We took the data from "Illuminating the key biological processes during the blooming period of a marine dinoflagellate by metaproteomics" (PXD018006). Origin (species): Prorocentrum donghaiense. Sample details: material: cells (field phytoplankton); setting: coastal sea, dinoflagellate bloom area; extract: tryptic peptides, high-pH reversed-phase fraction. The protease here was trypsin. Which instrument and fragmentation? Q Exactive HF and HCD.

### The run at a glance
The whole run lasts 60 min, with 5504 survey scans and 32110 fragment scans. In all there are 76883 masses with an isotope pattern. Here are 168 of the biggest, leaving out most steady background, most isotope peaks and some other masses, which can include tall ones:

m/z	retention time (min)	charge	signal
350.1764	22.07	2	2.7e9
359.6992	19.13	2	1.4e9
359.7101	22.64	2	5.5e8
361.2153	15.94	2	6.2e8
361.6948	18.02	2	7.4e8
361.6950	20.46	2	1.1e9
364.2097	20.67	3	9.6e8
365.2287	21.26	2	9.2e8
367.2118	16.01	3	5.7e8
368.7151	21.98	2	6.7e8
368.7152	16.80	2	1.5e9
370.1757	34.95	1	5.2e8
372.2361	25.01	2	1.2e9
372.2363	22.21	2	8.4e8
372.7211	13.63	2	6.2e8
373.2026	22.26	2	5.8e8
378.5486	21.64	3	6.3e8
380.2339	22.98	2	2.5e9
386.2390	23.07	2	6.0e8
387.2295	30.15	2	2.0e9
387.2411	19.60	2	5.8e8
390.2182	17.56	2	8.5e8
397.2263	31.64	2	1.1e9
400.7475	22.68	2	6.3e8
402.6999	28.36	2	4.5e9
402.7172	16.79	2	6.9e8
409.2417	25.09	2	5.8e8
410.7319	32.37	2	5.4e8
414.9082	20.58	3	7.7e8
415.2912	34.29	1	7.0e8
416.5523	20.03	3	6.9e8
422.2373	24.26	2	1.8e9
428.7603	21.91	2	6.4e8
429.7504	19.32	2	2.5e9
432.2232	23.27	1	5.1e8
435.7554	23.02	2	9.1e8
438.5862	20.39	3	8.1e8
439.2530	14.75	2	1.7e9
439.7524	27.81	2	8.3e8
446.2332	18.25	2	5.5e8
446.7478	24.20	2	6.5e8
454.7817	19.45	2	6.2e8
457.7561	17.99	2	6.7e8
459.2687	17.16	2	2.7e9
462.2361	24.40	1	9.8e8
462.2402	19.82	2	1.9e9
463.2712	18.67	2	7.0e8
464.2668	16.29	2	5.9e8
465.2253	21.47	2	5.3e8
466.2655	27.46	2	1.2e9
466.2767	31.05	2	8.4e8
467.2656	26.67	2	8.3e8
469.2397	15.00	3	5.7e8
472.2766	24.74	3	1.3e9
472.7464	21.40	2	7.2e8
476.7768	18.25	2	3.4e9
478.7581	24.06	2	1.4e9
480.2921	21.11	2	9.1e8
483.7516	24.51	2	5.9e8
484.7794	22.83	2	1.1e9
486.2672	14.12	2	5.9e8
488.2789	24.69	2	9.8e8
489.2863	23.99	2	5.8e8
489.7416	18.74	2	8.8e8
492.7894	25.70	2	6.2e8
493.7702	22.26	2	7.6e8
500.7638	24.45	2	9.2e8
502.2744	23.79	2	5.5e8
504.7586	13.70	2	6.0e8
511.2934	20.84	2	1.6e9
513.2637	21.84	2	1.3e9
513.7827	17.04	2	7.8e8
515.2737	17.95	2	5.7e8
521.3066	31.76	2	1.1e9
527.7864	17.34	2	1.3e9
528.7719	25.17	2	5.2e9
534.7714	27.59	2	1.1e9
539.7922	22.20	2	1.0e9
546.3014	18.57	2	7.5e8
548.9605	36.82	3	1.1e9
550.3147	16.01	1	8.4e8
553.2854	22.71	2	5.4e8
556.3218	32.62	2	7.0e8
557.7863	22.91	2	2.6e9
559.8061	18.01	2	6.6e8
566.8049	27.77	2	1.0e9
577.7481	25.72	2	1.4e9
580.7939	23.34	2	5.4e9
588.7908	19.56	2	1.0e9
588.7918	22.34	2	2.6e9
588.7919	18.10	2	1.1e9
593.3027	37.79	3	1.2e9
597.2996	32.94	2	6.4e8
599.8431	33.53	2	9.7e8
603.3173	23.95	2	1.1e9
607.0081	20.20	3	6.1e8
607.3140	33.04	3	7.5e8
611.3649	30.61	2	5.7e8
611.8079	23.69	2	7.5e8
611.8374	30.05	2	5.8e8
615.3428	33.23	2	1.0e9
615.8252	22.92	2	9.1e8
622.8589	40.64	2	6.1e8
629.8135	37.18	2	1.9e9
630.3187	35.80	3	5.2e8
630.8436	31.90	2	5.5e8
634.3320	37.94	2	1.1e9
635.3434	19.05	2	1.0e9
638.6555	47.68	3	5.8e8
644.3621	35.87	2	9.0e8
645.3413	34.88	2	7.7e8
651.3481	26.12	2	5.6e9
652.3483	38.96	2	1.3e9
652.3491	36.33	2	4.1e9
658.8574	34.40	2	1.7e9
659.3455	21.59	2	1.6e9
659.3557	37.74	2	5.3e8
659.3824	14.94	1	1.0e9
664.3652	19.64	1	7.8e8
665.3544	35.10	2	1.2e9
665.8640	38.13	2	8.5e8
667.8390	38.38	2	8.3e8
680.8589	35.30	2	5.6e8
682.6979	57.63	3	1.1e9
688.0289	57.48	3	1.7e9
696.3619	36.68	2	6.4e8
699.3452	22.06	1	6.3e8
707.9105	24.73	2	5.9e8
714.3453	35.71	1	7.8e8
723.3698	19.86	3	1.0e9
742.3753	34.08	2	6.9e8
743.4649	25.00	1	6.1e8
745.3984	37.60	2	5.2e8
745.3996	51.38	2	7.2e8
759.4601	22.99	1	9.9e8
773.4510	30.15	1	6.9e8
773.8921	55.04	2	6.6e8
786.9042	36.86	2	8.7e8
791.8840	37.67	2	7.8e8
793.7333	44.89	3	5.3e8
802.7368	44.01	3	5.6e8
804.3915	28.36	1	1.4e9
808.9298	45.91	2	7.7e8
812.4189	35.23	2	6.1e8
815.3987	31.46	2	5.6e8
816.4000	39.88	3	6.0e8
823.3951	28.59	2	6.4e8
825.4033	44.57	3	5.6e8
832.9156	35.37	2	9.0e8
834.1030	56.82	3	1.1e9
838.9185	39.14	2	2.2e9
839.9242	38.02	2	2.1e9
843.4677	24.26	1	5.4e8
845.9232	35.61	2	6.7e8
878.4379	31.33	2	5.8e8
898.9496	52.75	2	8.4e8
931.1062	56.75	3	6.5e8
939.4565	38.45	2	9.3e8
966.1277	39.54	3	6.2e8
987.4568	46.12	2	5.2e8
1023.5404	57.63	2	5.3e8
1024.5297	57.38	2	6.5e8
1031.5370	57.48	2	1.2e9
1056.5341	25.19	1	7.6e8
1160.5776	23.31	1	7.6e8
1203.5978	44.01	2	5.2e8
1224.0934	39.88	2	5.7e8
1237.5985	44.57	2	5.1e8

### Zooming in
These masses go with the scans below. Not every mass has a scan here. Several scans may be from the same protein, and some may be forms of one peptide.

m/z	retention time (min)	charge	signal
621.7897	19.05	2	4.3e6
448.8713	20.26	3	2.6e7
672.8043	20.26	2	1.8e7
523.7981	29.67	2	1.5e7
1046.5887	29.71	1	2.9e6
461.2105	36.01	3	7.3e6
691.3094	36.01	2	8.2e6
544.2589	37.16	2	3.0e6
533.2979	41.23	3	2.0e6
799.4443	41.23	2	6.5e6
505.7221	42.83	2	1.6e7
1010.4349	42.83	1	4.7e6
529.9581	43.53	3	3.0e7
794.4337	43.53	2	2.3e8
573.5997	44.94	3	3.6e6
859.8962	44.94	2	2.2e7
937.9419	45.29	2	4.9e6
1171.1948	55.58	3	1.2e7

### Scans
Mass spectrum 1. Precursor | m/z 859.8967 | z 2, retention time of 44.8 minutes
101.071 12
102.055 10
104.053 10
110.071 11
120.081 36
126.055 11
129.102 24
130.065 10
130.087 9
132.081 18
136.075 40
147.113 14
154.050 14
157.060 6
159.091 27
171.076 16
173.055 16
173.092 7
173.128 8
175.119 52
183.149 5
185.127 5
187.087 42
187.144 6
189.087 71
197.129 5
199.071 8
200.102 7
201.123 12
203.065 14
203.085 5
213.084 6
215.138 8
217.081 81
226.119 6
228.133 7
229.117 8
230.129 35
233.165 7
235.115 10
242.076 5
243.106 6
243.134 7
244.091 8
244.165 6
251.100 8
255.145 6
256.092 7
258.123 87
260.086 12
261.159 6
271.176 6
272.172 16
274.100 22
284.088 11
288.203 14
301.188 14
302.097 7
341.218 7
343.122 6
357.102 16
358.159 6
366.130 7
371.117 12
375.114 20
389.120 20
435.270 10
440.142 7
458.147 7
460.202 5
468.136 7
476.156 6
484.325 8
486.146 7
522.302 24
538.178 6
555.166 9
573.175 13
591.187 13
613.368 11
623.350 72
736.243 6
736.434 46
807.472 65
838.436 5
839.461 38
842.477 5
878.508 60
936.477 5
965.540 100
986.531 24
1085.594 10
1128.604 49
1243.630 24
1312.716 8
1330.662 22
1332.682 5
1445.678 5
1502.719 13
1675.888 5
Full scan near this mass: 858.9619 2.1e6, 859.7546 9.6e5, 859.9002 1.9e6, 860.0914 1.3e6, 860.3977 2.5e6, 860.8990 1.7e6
Peaks accounted for:
ion	m/z
immonium E	102.06
immonium F	120.08
immonium Y	136.08
int. GD	173.06
y1	175.12
int. AI	185.13
int. IT-CO	187.14
a2	189.09
int. IT-H2O	197.13
b2-H2O	199.07
int. DS	203.07
int. IT	215.14
b2	217.08
int. FI-CO	233.17
int. GDS-H2O	242.08
int. YS	251.10
b3-H2O	256.09
int. GDS	260.09
int. FI	261.16
y2-NH3	271.18
b3	274.10
int. EGD-H2O	284.09
y2	288.20
int. EGD	302.10
int. SDY	366.13
b4-H2O	371.12
int. GDSD	375.11
y3	435.27
b5-H2O	458.15
y4	522.30
b6-H2O	573.18
b6	591.19
y5	623.35
b7-H2O	736.24
y6	736.43
y7	807.47
y8	878.51
y9	965.54
y10	1128.60
y11	1243.63
y12	1330.66
y13	1445.68
y14	1502.72
Peptide: SEGDSDYSAAITSFIR (very strong)
Source protein: Fanconi-associated nuclease (PCOR1329_LOCUS79465, A0ABN9XSQ4, Prorocentrum cordatum)

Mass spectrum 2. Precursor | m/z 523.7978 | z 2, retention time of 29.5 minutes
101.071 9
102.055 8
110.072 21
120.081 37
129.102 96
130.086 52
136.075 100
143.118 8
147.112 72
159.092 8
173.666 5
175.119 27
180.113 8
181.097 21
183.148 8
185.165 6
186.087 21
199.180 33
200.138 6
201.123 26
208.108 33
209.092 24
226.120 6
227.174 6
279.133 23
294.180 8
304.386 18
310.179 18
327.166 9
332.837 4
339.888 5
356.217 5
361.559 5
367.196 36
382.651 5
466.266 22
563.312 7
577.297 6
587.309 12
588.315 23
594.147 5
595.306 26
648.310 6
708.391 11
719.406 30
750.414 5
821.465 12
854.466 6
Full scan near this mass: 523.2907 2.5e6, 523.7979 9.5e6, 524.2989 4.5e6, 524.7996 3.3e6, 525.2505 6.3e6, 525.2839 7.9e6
Peaks accounted for:
ion	m/z
a1	101.07
immonium E	102.06
y1-H2O	129.10
y1-NH3	130.09
immonium Y	136.08
y1	147.11
int. LI-CO	199.18
b2-H2O	208.11
b2-NH3	209.09
b2	226.12
int. LI	227.17
y2	310.18
int. LIE	356.22
y3	367.20
y4	466.27
b5-H2O	563.31
y5-H2O	577.30
y5	595.31
y6	708.39
b7-H2O	719.41
y7	821.47
Peptide: QPLIEVGYK (very strong)
Source protein: PCI domain-containing protein (PCOR1329_LOCUS43059, A0ABN9TZS1, Prorocentrum cordatum)

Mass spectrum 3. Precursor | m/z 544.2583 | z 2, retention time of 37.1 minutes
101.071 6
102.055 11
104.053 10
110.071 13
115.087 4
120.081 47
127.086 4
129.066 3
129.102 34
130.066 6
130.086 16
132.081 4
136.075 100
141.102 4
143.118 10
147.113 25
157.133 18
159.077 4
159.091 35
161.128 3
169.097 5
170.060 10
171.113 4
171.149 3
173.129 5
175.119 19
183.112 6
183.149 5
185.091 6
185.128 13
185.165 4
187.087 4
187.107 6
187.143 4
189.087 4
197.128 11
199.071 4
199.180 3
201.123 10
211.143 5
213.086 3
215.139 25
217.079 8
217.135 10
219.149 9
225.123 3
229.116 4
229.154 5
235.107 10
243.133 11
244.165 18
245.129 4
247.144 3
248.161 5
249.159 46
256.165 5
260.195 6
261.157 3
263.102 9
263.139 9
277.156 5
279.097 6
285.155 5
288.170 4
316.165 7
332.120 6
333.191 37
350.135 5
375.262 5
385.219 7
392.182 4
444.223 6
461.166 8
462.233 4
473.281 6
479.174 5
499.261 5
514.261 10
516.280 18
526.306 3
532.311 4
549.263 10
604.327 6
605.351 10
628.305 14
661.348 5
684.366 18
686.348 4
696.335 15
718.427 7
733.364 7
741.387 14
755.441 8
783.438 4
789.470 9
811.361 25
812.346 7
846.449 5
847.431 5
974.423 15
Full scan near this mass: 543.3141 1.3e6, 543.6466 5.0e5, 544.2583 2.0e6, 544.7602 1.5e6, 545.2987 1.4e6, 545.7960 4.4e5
Peaks accounted for:
ion	m/z
immonium E	102.06
immonium F	120.08
y1-H2O	129.10
y1-NH3	130.09
immonium Y	136.08
y1	147.11
immonium W	159.09
a2	249.16
b2	277.16
y2-NH3	316.17
y2	333.19
int. DFS	350.14
b3	392.18
y3-H2O	444.22
y3	462.23
int. DFSE	479.17
y4	549.26
y5	696.34
y6	811.36
y7	974.42
Peptide: IYDFSEWK (very strong)
Source protein: Cytochrome b5 heme-binding domain-containing protein (PCOR1329_LOCUS56117, A0ABN9VA72, Prorocentrum cordatum)

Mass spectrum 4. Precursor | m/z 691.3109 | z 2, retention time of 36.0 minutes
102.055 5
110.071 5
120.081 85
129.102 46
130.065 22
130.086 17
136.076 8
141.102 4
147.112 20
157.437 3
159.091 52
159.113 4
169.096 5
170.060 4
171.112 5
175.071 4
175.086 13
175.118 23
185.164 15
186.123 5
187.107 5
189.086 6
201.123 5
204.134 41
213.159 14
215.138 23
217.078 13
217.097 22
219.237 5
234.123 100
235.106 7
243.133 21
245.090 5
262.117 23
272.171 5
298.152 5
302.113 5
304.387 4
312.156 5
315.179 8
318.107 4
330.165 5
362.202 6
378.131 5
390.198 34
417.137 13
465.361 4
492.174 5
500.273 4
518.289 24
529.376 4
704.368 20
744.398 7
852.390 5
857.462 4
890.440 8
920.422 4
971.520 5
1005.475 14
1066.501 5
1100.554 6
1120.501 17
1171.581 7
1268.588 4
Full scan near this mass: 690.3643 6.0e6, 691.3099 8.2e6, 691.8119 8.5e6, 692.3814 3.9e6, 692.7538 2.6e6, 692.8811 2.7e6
Peaks accounted for:
ion	m/z
immonium E	102.06
immonium F	120.08
y1-H2O	129.10
y1-NH3	130.09
y1	147.11
immonium W	159.09
y2-H2O	186.12
y2-NH3	187.11
y2	204.13
a2	234.12
b2-NH3	245.09
b2	262.12
int. DW	302.11
int. WK	315.18
int. FDD	378.13
y4	390.20
int. DDW	417.14
b4	492.17
y5-H2O	500.27
y5	518.29
y6	704.37
y7	890.44
y8	1005.48
y9	1120.50
Peptide: NFDDWWKGEGK (very strong)
Source protein: 1-deoxy-D-xylulose-5-phosphate reductoisomerase (PCOR1329_LOCUS63291, A0ABN9W1Z1, Prorocentrum cordatum)

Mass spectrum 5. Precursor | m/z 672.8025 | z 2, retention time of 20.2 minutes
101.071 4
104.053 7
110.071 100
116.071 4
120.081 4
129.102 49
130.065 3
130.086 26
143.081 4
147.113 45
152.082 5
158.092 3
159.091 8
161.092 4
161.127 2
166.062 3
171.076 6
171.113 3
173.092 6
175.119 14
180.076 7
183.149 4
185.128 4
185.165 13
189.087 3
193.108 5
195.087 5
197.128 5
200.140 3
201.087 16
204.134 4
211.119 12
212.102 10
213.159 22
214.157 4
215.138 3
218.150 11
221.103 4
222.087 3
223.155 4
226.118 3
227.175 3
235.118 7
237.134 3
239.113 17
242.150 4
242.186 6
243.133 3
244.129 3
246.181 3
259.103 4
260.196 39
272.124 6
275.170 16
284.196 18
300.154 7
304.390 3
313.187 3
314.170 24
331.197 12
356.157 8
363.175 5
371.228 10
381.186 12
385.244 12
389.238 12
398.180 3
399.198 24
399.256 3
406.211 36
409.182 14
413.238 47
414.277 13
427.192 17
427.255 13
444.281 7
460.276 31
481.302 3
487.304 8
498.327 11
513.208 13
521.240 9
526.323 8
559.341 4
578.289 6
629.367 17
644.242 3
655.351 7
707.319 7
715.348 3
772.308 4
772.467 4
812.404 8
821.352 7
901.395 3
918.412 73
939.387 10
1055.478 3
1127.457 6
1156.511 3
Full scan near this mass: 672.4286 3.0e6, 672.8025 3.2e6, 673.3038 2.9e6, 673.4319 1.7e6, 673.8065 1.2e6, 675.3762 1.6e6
Peaks accounted for:
ion	m/z
immonium M	104.05
immonium H	110.07
y1-H2O	129.10
y1-NH3	130.09
y1	147.11
immonium W	159.09
a2	161.09
b2-H2O	171.08
b2	189.09
y2-H2O	200.14
y2	218.15
b3-H2O	272.12
y3	275.17
int. PNW	398.18
a4	399.20
y4	406.21
b4-H2O	409.18
b4	427.19
int. PNWD	513.21
y5	521.24
y6	707.32
y7	821.35
y8-NH3	901.40
y8	918.41
b8	939.39
y9	1055.48
b10	1127.46
y10	1156.51
Peptide: STTHPNWDMGAK (very strong)
Source protein: 1-deoxy-D-xylulose-5-phosphate reductoisomerase (PCOR1329_LOCUS63291, A0ABN9W1Z1, Prorocentrum cordatum)

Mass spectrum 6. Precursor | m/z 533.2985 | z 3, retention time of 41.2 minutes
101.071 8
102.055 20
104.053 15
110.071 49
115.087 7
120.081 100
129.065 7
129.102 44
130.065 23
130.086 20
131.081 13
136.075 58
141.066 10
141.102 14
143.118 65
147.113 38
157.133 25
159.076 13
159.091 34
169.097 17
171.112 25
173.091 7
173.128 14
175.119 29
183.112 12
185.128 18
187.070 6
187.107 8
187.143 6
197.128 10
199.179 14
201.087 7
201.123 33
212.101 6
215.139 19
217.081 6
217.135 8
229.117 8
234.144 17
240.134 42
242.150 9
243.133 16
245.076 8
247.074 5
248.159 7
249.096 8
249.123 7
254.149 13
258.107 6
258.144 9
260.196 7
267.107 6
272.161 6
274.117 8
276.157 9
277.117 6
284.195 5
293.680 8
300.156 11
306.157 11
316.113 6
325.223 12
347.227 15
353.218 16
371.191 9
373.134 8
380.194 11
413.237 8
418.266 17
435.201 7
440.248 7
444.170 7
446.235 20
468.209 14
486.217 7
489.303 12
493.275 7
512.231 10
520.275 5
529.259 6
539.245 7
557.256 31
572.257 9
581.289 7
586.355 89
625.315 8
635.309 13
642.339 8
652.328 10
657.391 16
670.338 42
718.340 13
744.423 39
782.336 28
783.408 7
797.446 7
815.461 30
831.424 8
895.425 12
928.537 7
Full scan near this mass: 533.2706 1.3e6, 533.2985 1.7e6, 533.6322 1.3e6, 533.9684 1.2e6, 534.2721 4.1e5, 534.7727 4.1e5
Peaks accounted for:
ion	m/z
immonium E	102.06
y1-H2O	129.10
y1-NH3	130.09
a2	143.12
y1	147.11
b2	171.11
y4-NH3²⁺	201.12
y2	234.14
int. APA	240.13
b3	242.15
int. LAS-H2O	254.15
int. GAE	258.11
int. LAS	272.16
y6²⁺	293.68
int. DAL	300.16
int. AED	316.11
y3	347.23
int. PAAL	353.22
b4	371.19
int. GAED	373.13
int. DALL	413.24
y4	418.27
int. PAALS	440.25
b5-H2O	468.21
b5	486.22
y5	489.30
a6	529.26
b6-H2O	539.25
b6	557.26
y6	586.36
b7-H2O	652.33
y7	657.39
b7	670.34
y8	744.42
y9-H2O	797.45
y9	815.46
y10	928.54
Peptide: LGAEDALLASAPAALSK (very strong)
Source protein: Uncharacterized protein (PCOR1329_LOCUS56221, A0ABN9VBA3, Prorocentrum cordatum)

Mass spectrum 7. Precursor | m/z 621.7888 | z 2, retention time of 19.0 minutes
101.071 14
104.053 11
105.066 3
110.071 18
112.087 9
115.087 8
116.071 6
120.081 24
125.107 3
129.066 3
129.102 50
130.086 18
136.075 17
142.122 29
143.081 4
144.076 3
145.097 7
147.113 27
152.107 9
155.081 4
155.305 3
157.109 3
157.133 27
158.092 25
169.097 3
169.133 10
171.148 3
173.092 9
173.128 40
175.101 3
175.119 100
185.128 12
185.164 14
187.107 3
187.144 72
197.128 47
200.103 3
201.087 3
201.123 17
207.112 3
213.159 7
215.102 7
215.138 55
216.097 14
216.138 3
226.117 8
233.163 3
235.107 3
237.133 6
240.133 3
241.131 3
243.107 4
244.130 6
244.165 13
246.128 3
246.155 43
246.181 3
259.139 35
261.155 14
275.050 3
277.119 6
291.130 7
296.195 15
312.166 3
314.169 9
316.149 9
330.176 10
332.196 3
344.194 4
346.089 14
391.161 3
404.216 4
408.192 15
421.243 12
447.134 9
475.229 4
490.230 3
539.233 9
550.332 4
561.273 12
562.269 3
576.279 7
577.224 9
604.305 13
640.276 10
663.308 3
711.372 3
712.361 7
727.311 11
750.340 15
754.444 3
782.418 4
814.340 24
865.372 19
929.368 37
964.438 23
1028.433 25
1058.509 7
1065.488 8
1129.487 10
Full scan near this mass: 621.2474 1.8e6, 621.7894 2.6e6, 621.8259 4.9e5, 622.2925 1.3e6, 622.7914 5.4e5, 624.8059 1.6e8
Peaks accounted for:
ion	m/z
immonium M	104.05
y1-H2O	129.10
y1-NH3	130.09
y1	147.11
a2	187.14
b2-H2O	197.13
b2	215.14
y2-NH3	244.13
y2	261.16
b3-H2O	296.20
int. TVD	316.15
y3-CH4SO	344.19
y3-NH3	391.16
y3	408.19
y4-CH4SO	475.23
y4	539.23
y5-CH4SO	576.28
y5	640.28
y6-CH4SO	663.31
y6	727.31
y7-CH4SO	750.34
y7	814.34
y8-CH4SO	865.37
y8	929.37
y9-CH4SO	964.44
y9	1028.43
y10-CH4SO	1065.49
y10	1129.49
Peptide: ITVDSSTMM[Oxidation]NK (very strong)
Source protein: 1-deoxy-D-xylulose-5-phosphate reductoisomerase (PCOR1329_LOCUS63291, A0ABN9W1Z1, Prorocentrum cordatum)

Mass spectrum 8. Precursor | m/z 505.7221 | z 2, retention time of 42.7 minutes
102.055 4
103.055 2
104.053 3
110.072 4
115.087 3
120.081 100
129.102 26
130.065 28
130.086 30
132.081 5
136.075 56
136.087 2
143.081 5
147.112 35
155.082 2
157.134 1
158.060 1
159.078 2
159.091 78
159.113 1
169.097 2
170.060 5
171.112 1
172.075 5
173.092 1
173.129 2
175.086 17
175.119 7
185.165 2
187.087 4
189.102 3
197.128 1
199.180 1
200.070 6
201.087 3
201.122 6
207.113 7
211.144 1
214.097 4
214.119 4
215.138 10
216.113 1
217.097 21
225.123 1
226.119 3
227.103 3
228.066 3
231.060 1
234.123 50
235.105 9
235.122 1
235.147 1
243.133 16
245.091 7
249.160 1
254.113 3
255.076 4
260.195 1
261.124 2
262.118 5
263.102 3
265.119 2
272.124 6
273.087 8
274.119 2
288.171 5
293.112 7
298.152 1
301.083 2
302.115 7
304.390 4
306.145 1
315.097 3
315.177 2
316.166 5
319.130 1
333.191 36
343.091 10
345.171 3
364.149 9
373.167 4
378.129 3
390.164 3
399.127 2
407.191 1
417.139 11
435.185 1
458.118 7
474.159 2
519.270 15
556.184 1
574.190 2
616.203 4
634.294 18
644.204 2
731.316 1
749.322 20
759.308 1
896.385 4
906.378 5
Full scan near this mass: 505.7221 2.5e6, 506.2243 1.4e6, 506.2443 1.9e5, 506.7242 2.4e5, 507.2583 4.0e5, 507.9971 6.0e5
Compared with scan 4, the neutral mass is about 371.18 Da lighter. Shared peaks include that scan's b2 and y1. Shifted by that mass: that scan's y6 to 333.19 (y2 here), y7 to 519.27 (y3 here), y8 to 634.29 (y4 here), y9 to 749.32 (y5 here).
Peaks accounted for:
ion	m/z
immonium F	120.08
y1-H2O	129.10
y1-NH3	130.09
y1	147.11
immonium W	159.09
int. DD	231.06
a2	234.12
int. FD-CO	235.11
b2-NH3	245.09
b2	262.12
int. FD	263.10
int. DW-CO	274.12
int. DW	302.12
y2-NH3	316.17
y2	333.19
int. WW-CO	345.17
int. WW	373.17
int. FDD	378.13
int. DDW	417.14
b4-H2O	474.16
y3	519.27
y4	634.29
y5-H2O	731.32
y5	749.32
y6	896.39
Peptide: NFDDWWK (very strong)
Source protein: 1-deoxy-D-xylulose-5-phosphate reductoisomerase (PCOR1329_LOCUS63291, A0ABN9W1Z1, Prorocentrum cordatum)

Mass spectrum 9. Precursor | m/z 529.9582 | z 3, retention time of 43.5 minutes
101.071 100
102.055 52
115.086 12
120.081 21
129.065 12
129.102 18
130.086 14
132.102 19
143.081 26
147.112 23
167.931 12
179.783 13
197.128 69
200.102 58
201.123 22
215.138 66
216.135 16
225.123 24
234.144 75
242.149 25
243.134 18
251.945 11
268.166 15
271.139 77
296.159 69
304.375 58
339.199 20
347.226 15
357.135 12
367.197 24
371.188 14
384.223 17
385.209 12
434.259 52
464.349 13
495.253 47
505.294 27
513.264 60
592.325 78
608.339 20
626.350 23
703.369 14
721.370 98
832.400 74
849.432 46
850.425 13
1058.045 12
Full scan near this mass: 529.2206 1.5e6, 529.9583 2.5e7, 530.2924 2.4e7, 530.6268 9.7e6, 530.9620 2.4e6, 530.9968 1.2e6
Peaks accounted for:
ion	m/z
immonium Q	101.07
a1	102.06
int. AA-CO	115.09
y1-H2O	129.10
y1-NH3	130.09
int. AA	143.08
y1	147.11
int. AQ	200.10
int. SL	201.12
a2	215.14
y2-H2O	216.14
b2-H2O	225.12
y2	234.14
int. QI	242.15
b2	243.13
int. AAQ	271.14
b3-H2O	296.16
y3	347.23
b4-H2O	367.20
int. LAAQ	384.22
b4	385.21
y4	434.26
b5-H2O	495.25
y5	505.29
b5	513.26
y6	592.33
b6-H2O	608.34
b6	626.35
y7-H2O	703.37
y7	721.37
y8-NH3	832.40
y8	849.43
Peptide: ELAAQILQESASLSK (very strong)
Source protein: Amine oxidase (PCOR1329_LOCUS78935, A0ABN9XVK8, Prorocentrum cordatum)

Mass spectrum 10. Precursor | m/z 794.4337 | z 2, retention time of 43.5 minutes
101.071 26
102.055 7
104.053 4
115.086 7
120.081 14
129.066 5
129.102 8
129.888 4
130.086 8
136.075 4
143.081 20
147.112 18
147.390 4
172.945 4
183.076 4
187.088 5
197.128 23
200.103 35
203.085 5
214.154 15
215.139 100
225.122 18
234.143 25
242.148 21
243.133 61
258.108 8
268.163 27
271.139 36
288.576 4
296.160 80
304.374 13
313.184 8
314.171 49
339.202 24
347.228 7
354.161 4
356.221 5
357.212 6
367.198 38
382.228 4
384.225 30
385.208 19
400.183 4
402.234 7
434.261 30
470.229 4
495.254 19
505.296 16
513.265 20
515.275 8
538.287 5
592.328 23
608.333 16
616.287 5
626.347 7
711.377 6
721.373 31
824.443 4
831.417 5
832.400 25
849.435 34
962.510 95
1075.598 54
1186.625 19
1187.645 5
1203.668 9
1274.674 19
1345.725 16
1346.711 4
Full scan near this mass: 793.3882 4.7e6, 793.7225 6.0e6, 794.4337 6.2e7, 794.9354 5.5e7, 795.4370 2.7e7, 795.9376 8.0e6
Same neutral mass as scan 9, in a different charge state and at about the same time. Recurring here: scan 9's y1, y2, y3, y4, y5, y6, y7 and y8.
Peaks accounted for:
ion	m/z
immonium Q	101.07
a1	102.06
int. AA-CO	115.09
y1-H2O	129.10
y1-NH3	130.09
int. AA	143.08
y1	147.11
int. AQ	200.10
int. QI-CO	214.15
a2	215.14
b2-H2O	225.12
y2	234.14
int. QI	242.15
b2	243.13
int. QE	258.11
int. AAQ	271.14
b3-H2O	296.16
int. AQI	313.18
b3	314.17
y3	347.23
a4	357.21
b4-H2O	367.20
int. LAAQ	384.23
b4	385.21
y4	434.26
b5-H2O	495.25
y5	505.30
b5	513.27
y6	592.33
b6-H2O	608.33
b6	626.35
y7	721.37
y8-H2O	831.42
y8-NH3	832.40
y8	849.44
y9	962.51
y10	1075.60
y11-NH3	1186.63
y11	1203.67
y12	1274.67
y13	1345.73
Peptide: ELAAQILQESASLSK (very strong)
Source protein: Amine oxidase (PCOR1329_LOCUS78935, A0ABN9XVK8, Prorocentrum cordatum)

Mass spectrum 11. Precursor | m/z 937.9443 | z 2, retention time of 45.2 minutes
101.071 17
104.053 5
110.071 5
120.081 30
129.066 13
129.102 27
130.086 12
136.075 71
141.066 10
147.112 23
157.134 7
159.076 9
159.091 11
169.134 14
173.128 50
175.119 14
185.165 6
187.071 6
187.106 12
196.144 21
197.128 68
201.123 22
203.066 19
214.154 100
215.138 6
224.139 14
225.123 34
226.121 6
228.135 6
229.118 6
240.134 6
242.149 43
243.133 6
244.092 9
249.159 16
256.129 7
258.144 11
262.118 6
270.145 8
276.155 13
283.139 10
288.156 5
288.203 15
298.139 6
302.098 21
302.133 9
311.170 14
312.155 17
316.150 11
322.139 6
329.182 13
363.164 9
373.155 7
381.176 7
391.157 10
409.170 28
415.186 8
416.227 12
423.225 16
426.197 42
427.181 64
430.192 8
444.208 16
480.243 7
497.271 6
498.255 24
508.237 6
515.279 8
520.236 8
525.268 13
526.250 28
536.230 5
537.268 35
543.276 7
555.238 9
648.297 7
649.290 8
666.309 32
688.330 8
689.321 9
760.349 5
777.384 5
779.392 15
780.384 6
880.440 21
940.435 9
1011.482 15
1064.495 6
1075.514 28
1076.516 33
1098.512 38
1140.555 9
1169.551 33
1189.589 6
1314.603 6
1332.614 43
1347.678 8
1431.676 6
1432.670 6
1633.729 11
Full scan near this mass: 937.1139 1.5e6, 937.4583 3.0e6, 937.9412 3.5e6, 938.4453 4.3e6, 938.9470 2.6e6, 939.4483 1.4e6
Peaks accounted for:
ion	m/z
a1	101.07
immonium M	104.05
immonium F	120.08
y1-H2O	129.10
y1-NH3	130.09
immonium Y	136.08
int. AS-H2O	141.07
y1	147.11
int. AS	159.08
int. LS-CO	173.13
int. TI-H2O	197.13
int. LS	201.12
int. SD	203.07
a2	214.15
int. TI	215.14
b2-H2O	224.14
b2-NH3	225.12
b2	242.15
int. IE	243.13
int. EN	244.09
y2-H2O	258.14
int. NF	262.12
y2	276.16
int. LSD-H2O	298.14
int. SDV	302.13
b3-H2O	311.17
b3-NH3	312.16
int. LSD	316.15
int. YAS	322.14
b3	329.18
y3	423.23
b4-H2O	426.20
b4-NH3	427.18
b4	444.21
a5	515.28
y4-NH3	520.24
b5-H2O	525.27
b5-NH3	526.25
y4	537.27
b5	543.28
y5-H2O	648.30
y5	666.31
b6-H2O	688.33
b7-NH3	760.35
b7	777.38
y6	779.39
y7	880.44
y8	1011.48
y9	1098.51
y10	1169.55
y11-H2O	1314.60
y11	1332.61
y12	1431.68
y12+i	1432.67
y14	1633.73
Peptide: QLSDVYASMTIENFEK (very strong)
Source protein: PCI domain-containing protein (PCOR1329_LOCUS43059, A0ABN9TZS1, Prorocentrum cordatum)

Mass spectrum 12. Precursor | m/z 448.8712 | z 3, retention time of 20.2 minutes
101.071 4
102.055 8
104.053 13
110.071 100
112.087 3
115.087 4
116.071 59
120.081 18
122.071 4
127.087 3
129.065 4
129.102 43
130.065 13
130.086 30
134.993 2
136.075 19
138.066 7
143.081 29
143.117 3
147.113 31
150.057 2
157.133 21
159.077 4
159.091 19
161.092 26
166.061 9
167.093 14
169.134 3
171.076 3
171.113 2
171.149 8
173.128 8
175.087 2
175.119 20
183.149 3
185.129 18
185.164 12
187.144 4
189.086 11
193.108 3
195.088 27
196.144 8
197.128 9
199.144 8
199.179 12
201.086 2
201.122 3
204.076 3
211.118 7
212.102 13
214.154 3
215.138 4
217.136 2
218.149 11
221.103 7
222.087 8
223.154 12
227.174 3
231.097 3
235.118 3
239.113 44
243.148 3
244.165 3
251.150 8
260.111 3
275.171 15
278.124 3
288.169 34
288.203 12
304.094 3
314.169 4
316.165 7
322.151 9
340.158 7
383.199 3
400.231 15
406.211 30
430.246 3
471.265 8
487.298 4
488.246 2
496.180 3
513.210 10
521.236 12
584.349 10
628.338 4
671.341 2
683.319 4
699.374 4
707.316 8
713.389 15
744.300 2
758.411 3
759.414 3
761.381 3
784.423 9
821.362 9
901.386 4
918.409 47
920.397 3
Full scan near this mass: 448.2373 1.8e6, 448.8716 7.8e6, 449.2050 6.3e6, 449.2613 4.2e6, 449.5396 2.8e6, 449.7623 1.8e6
Same neutral mass as scan 5, at another charge and at about the same time. Shared peaks include that scan's y1, y2, y3, y4, y5, y6, y7 and y8.
Peaks accounted for:
ion	m/z
immonium M	104.05
immonium H	110.07
y1-H2O	129.10
y1-NH3	130.09
y1	147.11
immonium W	159.09
a2	161.09
b2-H2O	171.08
b2	189.09
y2-NH3	201.12
y2	218.15
y3	275.17
int. DMG	304.09
int. TTH-H2O	322.15
int. TTH	340.16
y4	406.21
int. PNWD	513.21
y5	521.24
y6	707.32
y7	821.36
y8-NH3	901.39
y8	918.41
Peptide: STTHPNWDMGAK (very strong)
Source protein: 1-deoxy-D-xylulose-5-phosphate reductoisomerase (PCOR1329_LOCUS63291, A0ABN9W1Z1, Prorocentrum cordatum)

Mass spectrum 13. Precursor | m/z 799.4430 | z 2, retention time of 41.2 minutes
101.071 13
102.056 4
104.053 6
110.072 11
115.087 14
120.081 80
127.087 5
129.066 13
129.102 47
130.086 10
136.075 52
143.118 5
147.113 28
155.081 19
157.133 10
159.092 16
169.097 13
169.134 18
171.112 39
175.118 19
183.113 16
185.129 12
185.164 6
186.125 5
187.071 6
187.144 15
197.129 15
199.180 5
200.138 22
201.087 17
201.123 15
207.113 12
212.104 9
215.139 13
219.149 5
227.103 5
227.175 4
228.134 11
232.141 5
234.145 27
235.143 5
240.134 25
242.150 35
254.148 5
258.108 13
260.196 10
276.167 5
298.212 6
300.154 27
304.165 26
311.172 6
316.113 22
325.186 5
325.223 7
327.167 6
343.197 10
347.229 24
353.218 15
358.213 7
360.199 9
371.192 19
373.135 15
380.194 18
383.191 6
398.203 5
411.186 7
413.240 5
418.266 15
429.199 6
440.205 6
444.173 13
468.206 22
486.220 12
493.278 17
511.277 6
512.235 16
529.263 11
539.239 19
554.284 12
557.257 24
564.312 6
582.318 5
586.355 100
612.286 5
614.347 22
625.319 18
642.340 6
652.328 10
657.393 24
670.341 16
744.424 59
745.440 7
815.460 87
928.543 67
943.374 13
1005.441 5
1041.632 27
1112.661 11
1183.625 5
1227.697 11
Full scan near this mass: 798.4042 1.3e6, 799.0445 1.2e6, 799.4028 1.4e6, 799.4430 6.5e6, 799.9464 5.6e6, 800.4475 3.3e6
Same neutral mass as scan 6, in a different charge state and at about the same time. Recurring here: that scan's y2, y3, y4, y6, y7, y8, y9 and y10.
Peaks accounted for:
ion	m/z
int. GA-CO	101.07
immonium E	102.06
int. GA	129.07
y1-H2O	129.10
y1-NH3	130.09
a2	143.12
y1	147.11
int. AL-CO	157.13
int. AP	169.10
b2	171.11
int. LS-H2O	183.11
int. AL	185.13
int. DA	187.07
int. LL-CO	199.18
int. AE	201.09
int. LS	201.12
int. LL	227.18
y2	234.15
int. APA	240.13
b3	242.15
int. GAE	258.11
int. ALL	298.21
int. DAL	300.15
int. APAA	311.17
int. AED	316.11
int. ASAP	327.17
a4	343.20
y3	347.23
int. PAAL	353.22
b4	371.19
int. GAED	373.14
int. DALL	413.24
y4	418.27
int. EDAL	429.20
b5-H2O	468.21
b5	486.22
a6	529.26
b6	557.26
y6	586.36
y13²⁺	614.35
b7-H2O	652.33
y7	657.39
b7	670.34
y8	744.42
y9	815.46
y10	928.54
y11	1041.63
y12	1112.66
y13	1227.70
Peptide: LGAEDALLASAPAALSK (very strong)
Source protein: Uncharacterized protein (PCOR1329_LOCUS56221, A0ABN9VBA3, Prorocentrum cordatum)

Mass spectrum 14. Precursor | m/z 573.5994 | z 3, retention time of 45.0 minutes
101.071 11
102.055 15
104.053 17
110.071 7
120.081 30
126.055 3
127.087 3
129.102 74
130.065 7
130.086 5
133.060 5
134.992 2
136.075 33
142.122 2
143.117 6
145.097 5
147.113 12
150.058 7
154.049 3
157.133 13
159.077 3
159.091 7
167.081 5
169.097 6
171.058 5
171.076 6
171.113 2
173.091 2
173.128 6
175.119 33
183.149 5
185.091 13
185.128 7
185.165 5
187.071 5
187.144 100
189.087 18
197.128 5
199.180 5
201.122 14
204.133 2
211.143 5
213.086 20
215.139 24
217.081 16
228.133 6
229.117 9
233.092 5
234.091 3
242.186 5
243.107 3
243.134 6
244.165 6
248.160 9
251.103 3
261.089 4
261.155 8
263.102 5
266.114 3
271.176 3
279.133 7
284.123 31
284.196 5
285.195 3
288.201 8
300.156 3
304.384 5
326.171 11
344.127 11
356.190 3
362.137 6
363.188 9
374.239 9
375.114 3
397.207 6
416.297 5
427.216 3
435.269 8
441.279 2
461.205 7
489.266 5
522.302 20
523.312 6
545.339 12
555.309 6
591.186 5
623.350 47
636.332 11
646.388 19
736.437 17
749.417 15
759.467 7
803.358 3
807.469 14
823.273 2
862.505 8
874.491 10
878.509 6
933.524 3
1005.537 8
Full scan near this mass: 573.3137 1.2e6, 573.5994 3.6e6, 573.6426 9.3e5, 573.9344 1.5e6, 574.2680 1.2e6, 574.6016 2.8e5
Same neutral mass as scan 1, in a different charge state and at about the same time. Shared peaks include scan 1's y1, y2, y3, y4, y5, y6, y7 and y8.
Peaks accounted for:
ion	m/z
immonium E	102.06
immonium F	120.08
immonium Y	136.08
y1	175.12
a2	189.09
b2	217.08
y2-NH3	271.18
y2	288.20
int. GDSD	375.11
y3	435.27
y4	522.30
b6	591.19
y5	623.35
y6	736.44
y7	807.47
b8-H2O	823.27
y8	878.51
Peptide: SEGDSDYSAAITSFIR (very strong)
Source protein: Fanconi-associated nuclease (PCOR1329_LOCUS79465, A0ABN9XSQ4, Prorocentrum cordatum)

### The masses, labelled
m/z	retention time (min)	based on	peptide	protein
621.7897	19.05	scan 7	ITVDSSTMM[Oxidation]NK	1-deoxy-D-xylulose-5-phosphate reductoisomerase (A0ABN9W1Z1)
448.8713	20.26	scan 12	STTHPNWDMGAK	1-deoxy-D-xylulose-5-phosphate reductoisomerase (A0ABN9W1Z1)
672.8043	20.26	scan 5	STTHPNWDMGAK	1-deoxy-D-xylulose-5-phosphate reductoisomerase (A0ABN9W1Z1)
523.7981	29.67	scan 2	QPLIEVGYK	PCI domain-containing protein (A0ABN9TZS1)
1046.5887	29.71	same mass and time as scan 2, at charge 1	QPLIEVGYK	PCI domain-containing protein (A0ABN9TZS1)
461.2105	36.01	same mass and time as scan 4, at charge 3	NFDDWWKGEGK	1-deoxy-D-xylulose-5-phosphate reductoisomerase (A0ABN9W1Z1)
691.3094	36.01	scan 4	NFDDWWKGEGK	1-deoxy-D-xylulose-5-phosphate reductoisomerase (A0ABN9W1Z1)
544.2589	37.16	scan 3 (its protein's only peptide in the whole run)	IYDFSEWK	Cytochrome b5 heme-binding domain-containing protein (A0ABN9VA72) (rests on one peptide)
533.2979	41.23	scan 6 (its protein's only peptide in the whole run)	LGAEDALLASAPAALSK	Uncharacterized protein (A0ABN9VBA3) (rests on one peptide)
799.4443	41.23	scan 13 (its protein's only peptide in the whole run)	LGAEDALLASAPAALSK	Uncharacterized protein (A0ABN9VBA3) (rests on one peptide)
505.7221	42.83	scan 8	NFDDWWK	1-deoxy-D-xylulose-5-phosphate reductoisomerase (A0ABN9W1Z1)
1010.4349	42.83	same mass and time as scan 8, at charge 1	NFDDWWK	1-deoxy-D-xylulose-5-phosphate reductoisomerase (A0ABN9W1Z1)
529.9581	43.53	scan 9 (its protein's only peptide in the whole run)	ELAAQILQESASLSK	Amine oxidase (A0ABN9XVK8) (rests on one peptide)
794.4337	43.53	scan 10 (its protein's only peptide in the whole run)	ELAAQILQESASLSK	Amine oxidase (A0ABN9XVK8) (rests on one peptide)
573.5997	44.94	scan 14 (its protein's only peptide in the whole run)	SEGDSDYSAAITSFIR	Fanconi-associated nuclease (A0ABN9XSQ4) (rests on one peptide)
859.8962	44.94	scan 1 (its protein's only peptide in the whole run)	SEGDSDYSAAITSFIR	Fanconi-associated nuclease (A0ABN9XSQ4) (rests on one peptide)
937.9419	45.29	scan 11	QLSDVYASMTIENFEK	PCI domain-containing protein (A0ABN9TZS1)
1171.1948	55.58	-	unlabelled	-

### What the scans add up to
- Scans 2 and 11: 2 peptides of PCI domain-containing protein (PCOR1329_LOCUS43059, A0ABN9TZS1, Prorocentrum cordatum). These scans cover residues 447-462 and 511-519 of its 1234 residues.
- Scans 4, 5, 7, 8 and 12: 4 peptides of 1-deoxy-D-xylulose-5-phosphate reductoisomerase (PCOR1329_LOCUS63291, A0ABN9W1Z1, Prorocentrum cordatum). These scans cover residues 165-187 and 261-271 of its 288 residues.